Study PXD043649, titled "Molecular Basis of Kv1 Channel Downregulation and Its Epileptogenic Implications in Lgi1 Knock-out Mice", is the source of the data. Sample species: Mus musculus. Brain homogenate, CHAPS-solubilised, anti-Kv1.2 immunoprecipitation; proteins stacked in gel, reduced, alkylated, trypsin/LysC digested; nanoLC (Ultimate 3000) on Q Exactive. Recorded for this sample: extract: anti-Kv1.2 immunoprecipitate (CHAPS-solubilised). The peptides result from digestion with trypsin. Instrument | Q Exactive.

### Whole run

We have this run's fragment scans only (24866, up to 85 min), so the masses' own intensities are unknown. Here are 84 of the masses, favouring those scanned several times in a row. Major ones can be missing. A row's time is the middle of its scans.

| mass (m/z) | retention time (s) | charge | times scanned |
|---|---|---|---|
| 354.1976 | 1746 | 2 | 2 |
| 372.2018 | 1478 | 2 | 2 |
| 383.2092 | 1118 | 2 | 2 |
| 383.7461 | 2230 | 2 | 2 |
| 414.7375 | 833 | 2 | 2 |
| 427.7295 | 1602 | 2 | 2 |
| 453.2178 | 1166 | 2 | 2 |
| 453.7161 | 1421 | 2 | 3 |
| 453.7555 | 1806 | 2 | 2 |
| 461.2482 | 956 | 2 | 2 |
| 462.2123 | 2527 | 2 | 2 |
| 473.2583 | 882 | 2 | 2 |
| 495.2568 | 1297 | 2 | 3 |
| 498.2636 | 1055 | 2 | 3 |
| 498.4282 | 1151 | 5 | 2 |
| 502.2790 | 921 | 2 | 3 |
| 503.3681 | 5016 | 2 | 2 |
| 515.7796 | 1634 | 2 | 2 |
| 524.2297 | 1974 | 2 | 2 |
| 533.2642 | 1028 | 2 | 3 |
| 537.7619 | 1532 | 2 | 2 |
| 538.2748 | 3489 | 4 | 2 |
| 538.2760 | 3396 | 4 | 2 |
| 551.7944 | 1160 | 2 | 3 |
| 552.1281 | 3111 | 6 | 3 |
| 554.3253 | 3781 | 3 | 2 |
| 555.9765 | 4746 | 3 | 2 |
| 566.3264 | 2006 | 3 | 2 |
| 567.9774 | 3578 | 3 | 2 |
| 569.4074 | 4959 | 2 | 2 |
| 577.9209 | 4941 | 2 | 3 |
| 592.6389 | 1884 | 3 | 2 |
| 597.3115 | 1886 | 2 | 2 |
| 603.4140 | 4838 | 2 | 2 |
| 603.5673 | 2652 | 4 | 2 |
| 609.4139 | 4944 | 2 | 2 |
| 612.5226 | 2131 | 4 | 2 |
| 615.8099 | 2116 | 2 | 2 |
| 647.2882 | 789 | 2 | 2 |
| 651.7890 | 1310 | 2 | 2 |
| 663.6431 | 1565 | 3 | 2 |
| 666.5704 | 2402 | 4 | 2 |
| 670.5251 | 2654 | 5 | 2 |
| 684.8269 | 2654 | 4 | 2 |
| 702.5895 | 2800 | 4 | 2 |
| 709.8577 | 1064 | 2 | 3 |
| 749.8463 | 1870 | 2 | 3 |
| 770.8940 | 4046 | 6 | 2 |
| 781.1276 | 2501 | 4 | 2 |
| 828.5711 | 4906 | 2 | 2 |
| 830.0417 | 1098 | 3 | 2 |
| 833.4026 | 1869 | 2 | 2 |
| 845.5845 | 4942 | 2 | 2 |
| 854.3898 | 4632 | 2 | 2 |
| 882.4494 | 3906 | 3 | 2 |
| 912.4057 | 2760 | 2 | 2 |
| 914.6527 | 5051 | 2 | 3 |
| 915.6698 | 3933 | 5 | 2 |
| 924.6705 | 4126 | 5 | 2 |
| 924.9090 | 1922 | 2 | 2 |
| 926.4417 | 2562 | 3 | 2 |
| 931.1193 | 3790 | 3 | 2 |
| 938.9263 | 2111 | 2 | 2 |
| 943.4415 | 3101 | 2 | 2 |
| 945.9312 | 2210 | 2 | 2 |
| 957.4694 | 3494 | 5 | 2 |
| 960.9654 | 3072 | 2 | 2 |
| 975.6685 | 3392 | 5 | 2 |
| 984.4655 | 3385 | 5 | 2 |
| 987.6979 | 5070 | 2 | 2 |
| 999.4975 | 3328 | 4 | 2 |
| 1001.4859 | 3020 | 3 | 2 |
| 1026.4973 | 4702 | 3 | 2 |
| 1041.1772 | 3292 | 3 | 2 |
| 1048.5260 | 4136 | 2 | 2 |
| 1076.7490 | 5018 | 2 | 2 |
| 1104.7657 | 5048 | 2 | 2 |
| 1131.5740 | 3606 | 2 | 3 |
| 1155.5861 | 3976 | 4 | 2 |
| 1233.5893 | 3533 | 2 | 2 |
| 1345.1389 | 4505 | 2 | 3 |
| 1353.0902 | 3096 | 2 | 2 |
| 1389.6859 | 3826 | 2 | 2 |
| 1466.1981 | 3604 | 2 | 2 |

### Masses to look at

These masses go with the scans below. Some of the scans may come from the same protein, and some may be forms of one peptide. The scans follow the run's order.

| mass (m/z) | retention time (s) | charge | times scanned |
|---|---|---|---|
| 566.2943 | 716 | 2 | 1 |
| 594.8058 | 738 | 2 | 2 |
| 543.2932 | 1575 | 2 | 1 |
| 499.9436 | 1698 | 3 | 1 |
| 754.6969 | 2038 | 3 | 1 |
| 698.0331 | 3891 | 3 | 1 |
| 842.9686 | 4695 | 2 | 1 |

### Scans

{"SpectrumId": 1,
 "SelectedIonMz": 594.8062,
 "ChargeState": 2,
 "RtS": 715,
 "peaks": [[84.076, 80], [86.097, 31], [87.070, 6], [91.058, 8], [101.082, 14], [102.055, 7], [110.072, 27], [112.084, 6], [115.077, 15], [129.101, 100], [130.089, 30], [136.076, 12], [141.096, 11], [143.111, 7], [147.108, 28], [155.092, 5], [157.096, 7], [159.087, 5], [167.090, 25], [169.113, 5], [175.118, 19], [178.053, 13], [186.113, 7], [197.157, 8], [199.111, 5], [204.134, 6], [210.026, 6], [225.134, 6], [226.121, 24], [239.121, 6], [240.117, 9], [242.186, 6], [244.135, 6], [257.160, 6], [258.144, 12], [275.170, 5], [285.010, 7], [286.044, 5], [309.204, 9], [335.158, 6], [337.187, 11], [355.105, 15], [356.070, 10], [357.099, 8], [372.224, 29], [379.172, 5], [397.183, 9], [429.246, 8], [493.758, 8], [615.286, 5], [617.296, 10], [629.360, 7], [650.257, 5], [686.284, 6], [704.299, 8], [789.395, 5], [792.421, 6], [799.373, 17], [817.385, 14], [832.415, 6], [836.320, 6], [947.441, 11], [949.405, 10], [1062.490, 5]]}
Possible identities:
* TTH(cam)YGSLPQK (0.85)
* anything else (0.15)
Marked peaks:
| m/z | ion |
|---|---|
| 129.101 | y1-H2O |
| 86.097 | imm L/I |
| 130.089 | y1-NH3 |
| 372.224 | y3 |
| 110.072 | imm H |
| 799.373 | b7-H2O |
| 817.385 | b7 |
| 136.076 | imm Y |
| 258.144 | y2-NH3 |
| 397.183 | b3 |
| 704.299 | b6 |
| 493.758 | y8^2+ |
| 629.360 | y6 |
| 257.160 | y2-H2O |
| 792.421 | y7 |
| 686.284 | b6-H2O |
| 379.172 | b3-H2O |
| 275.170 | y2 |

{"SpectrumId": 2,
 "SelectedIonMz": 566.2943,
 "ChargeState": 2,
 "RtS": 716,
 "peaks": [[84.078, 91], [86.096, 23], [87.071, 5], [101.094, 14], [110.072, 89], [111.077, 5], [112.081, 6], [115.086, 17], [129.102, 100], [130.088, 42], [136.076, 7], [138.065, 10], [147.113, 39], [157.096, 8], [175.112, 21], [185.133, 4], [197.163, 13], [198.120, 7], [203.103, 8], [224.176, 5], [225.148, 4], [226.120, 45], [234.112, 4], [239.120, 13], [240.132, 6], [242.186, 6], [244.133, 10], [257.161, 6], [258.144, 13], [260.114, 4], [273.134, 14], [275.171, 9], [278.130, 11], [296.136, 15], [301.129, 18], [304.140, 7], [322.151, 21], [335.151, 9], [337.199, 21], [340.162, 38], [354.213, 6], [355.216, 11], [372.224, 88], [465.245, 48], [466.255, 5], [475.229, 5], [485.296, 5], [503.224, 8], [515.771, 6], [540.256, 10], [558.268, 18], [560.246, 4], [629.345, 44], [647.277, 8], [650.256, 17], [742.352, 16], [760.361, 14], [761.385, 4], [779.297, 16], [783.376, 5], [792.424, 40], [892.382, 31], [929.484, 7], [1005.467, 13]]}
Relative to scan 1, the neutral mass is about 57.02 Da lighter. The peaks in common include that scan's y2, y3 and y7. Moved by the same mass, divided by the ion's charge: that scan's b3 to 340.162, b6 to 647.277, b7 to 760.361, y8^2+ to 465.245.
Possible identities:
* TTHYGSLPQK (0.99)
Marked peaks:
| m/z | ion |
|---|---|
| 129.102 | y1-H2O |
| 110.072 | imm H |
| 372.224 | y3 |
| 465.245 | y8^2+ |
| 226.120 | int PQ |
| 130.088 | y1-NH3 |
| 792.424 | y7 |
| 147.113 | y1 |
| 340.162 | b3 |
| 86.096 | imm L/I |
| 322.151 | b3-H2O |
| 301.129 | int HY |
| 742.352 | b7-H2O |
| 273.134 | int HY-CO |
| 760.361 | b7 |
| 258.144 | y2-NH3 |
| 275.171 | y2 |
| 203.103 | b2 |
| 647.277 | b6 |
| 503.224 | b4 |
| 929.484 | y8 |
| 136.076 | imm Y |
| 354.213 | y3-H2O |
| 257.161 | y2-H2O |
| 515.771 | y9^2+ |
| 475.229 | a4 |
| 560.246 | b5 |

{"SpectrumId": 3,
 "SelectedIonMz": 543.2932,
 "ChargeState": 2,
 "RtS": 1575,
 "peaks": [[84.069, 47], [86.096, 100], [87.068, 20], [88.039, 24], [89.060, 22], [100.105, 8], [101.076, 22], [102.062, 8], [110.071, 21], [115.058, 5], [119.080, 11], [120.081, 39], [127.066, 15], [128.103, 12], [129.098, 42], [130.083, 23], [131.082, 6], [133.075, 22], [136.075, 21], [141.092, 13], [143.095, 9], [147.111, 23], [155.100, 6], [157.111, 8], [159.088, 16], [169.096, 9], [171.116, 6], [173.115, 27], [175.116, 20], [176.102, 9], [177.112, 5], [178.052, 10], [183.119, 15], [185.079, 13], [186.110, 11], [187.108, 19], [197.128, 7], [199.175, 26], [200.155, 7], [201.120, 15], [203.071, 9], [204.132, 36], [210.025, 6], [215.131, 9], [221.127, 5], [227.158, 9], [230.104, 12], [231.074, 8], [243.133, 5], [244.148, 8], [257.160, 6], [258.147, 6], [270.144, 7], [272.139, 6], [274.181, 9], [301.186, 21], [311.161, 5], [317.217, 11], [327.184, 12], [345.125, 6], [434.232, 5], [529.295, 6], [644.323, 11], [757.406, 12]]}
Possible identities:
* VTQLDLDGPK (0.99)
Marked peaks:
| m/z | ion |
|---|---|
| 86.096 | imm L/I |
| 88.039 | imm D |
| 147.111 | y1 |
| 301.186 | y3 |
| 201.120 | b2 |
| 757.406 | y7 |
| 644.323 | y6 |
| 529.295 | y5 |
| 434.232 | y8-H2O^2+ |

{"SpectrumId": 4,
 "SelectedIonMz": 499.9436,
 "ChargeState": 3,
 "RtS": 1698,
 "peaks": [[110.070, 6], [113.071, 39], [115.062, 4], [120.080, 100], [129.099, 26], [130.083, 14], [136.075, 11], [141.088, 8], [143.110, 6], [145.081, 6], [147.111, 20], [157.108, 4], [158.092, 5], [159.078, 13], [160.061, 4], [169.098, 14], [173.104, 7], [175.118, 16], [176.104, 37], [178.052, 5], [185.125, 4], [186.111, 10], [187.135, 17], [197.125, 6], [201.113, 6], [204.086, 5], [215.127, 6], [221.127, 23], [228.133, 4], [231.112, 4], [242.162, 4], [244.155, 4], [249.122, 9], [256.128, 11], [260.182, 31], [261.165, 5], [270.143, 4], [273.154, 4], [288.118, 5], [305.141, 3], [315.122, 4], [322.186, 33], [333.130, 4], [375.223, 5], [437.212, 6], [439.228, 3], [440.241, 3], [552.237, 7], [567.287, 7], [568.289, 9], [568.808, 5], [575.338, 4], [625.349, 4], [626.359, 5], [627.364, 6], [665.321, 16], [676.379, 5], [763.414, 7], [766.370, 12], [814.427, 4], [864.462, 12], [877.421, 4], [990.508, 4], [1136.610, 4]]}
Possible identities:
* FTISK(cam)TSTTVDLK (0.75)
* anything else (0.25)
Marked peaks:
| m/z | ion |
|---|---|
| 120.080 | imm F |
| 221.127 | a2 |
| 147.111 | y1 |
| 130.083 | y1-NH3 |
| 864.462 | y8 |
| 249.122 | b2 |
| 763.414 | y7 |
| 375.223 | y3 |
| 568.808 | y10^2+ |
| 676.379 | y6 |
| 231.112 | b2-H2O |
| 625.349 | y11^2+ |
| 1136.610 | y10 |
| 575.338 | y5 |

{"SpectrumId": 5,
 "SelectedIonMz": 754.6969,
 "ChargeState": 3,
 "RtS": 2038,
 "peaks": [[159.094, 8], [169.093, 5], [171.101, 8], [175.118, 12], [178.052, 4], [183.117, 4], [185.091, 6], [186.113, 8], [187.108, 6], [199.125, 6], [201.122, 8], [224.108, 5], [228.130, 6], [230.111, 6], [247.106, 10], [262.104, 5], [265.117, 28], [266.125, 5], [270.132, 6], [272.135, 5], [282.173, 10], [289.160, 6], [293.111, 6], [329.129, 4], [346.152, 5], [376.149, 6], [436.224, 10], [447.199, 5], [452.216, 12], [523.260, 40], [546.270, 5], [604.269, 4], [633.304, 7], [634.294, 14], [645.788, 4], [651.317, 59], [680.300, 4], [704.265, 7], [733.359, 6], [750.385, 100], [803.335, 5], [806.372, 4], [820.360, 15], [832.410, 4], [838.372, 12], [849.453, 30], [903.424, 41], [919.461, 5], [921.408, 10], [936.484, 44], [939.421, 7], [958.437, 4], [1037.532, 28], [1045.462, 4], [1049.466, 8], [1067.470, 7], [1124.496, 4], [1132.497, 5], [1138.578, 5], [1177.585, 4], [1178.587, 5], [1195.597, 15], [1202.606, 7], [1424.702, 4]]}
Possible identities:
* EYTC(cam)K(cam)VTQGTTSVVQSFNR (0.65)
* anything else (0.35)
Marked peaks:
| m/z | ion |
|---|---|
| 750.385 | y6 |
| 651.317 | y5 |
| 936.484 | y8 |
| 523.260 | y4 |
| 849.453 | y7 |
| 1037.532 | y9 |
| 265.117 | a2 |
| 1195.597 | y11 |
| 820.360 | b6-H2O |
| 634.294 | y5-NH3 |
| 175.118 | y1 |
| 838.372 | b6 |
| 436.224 | y3 |
| 921.408 | b7-H2O |
| 201.122 | int VT |
| 1049.466 | b8-H2O |
| 939.421 | b7 |
| 1067.470 | b8 |
| 633.304 | y5-H2O |
| 733.359 | y6-NH3 |
| 289.160 | y2 |
| 230.111 | int TQ |
| 293.111 | b2 |
| 187.108 | int SV |
| 376.149 | b3-H2O |
| 546.270 | int TC(cam)K(cam)V |
| 272.135 | y2-NH3 |
| 1138.578 | y10 |
| 1178.587 | y11-H2O M+1 |
| 346.152 | int C(cam)K(cam) |
| 919.461 | y8-NH3 |
| 447.199 | int TC(cam)K(cam) |
| 1124.496 | b9 |
| 1424.702 | y13 |
| 1177.585 | y11-H2O |
| 604.269 | b10-H2O^2+ |

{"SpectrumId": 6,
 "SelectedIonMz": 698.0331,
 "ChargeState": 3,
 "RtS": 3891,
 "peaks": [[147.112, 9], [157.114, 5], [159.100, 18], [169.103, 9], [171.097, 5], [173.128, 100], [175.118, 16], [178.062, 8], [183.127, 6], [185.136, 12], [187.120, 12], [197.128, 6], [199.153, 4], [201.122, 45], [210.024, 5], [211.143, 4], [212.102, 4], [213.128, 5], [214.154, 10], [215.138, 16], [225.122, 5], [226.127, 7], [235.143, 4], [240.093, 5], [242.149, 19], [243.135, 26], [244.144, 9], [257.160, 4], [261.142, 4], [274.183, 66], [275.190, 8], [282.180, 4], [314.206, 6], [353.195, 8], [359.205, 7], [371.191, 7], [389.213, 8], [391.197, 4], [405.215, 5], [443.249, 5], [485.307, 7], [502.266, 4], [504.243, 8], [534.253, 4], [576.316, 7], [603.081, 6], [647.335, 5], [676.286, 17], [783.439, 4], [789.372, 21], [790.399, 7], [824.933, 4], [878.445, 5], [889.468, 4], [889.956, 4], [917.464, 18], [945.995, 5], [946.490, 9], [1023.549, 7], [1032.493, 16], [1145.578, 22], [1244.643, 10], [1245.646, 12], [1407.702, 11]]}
Possible identities:
* TVLELQYVLDKLGDDDVR via the M+1 peak (0.80)
* TVLELQ(deam)YVLDKLGDDDVR (0.05)
Marked peaks (first sequence):
| m/z | ion |
|---|---|
| 173.128 | a2 |
| 274.183 | y2 |
| 201.122 | b2 |
| 243.135 | int LE |
| 1145.578 | y10 |
| 789.372 | y7 |
| 242.149 | int LQ |
| 917.464 | y8 |
| 676.286 | y6 |
| 1032.493 | y9 |
| 215.138 | int LE-CO |
| 175.118 | y1 |
| 1245.646 | y11 M+1 |
| 1407.702 | y12 |
| 1244.643 | y11 |
| 214.154 | int LQ-CO |
| 946.490 | y16^2+ M+1 |
| 504.243 | y4 |
| 389.213 | y3 |
| 371.191 | int ELQ |
| 314.206 | b3 |
| 945.995 | y16^2+ |
| 405.215 | int LQY |
| 225.122 | int LE-H2O |
| 443.249 | b4 |
| 824.933 | y14^2+ |
| 534.253 | int ELQY |
| 391.197 | int QYV |
| 257.160 | y2-NH3 |

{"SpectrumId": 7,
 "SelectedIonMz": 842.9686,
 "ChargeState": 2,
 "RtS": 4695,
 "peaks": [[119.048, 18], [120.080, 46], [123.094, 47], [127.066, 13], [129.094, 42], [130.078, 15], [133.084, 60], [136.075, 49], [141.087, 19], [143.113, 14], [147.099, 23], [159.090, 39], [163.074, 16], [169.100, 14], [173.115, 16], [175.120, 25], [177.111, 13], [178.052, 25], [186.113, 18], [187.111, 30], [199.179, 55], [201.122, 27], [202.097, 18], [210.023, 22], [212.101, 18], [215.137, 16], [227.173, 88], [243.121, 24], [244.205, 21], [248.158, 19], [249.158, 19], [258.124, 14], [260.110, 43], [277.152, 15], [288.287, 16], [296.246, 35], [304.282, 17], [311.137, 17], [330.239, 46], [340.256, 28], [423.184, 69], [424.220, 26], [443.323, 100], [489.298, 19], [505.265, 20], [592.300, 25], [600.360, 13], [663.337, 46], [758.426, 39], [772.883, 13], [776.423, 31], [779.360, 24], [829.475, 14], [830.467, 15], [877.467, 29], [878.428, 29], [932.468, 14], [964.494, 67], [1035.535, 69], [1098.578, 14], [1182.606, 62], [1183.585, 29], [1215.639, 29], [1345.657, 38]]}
Possible identities:
* LLIYFASTLASGVSSR (0.75)
* anything else (0.25)
Marked peaks:
| m/z | ion |
|---|---|
| 227.173 | b2 |
| 1035.535 | y11 |
| 964.494 | y10 |
| 1182.606 | y12 |
| 199.179 | a2 |
| 136.075 | imm Y |
| 663.337 | y7 |
| 120.080 | imm F |
| 1345.657 | y13 |
| 776.423 | y8 |
| 877.467 | y9 |
| 340.256 | b3 |
| 424.220 | int IYF |
| 175.120 | y1 |
| 592.300 | y6 |
| 505.265 | y5 |

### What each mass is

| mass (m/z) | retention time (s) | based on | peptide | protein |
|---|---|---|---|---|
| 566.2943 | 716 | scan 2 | TTHYGSLPQK | Mbp (or a close relative) |
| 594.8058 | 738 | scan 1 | TTH(cam)YGSLPQK | Mbp (or a close relative) |
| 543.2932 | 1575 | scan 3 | VTQLDLDGPK | Pdap1 |
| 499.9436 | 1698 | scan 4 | FTISK(cam)TSTTVDLK (uncertain) | - |
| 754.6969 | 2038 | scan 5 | EYTC(cam)K(cam)VTQGTTSVVQSFNR (uncertain) | - |
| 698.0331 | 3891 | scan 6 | TVLELQYVLDKLGDDDVR via the M+1 peak (uncertain) | Caprin1 |
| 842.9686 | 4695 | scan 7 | LLIYFASTLASGVSSR (uncertain) | - |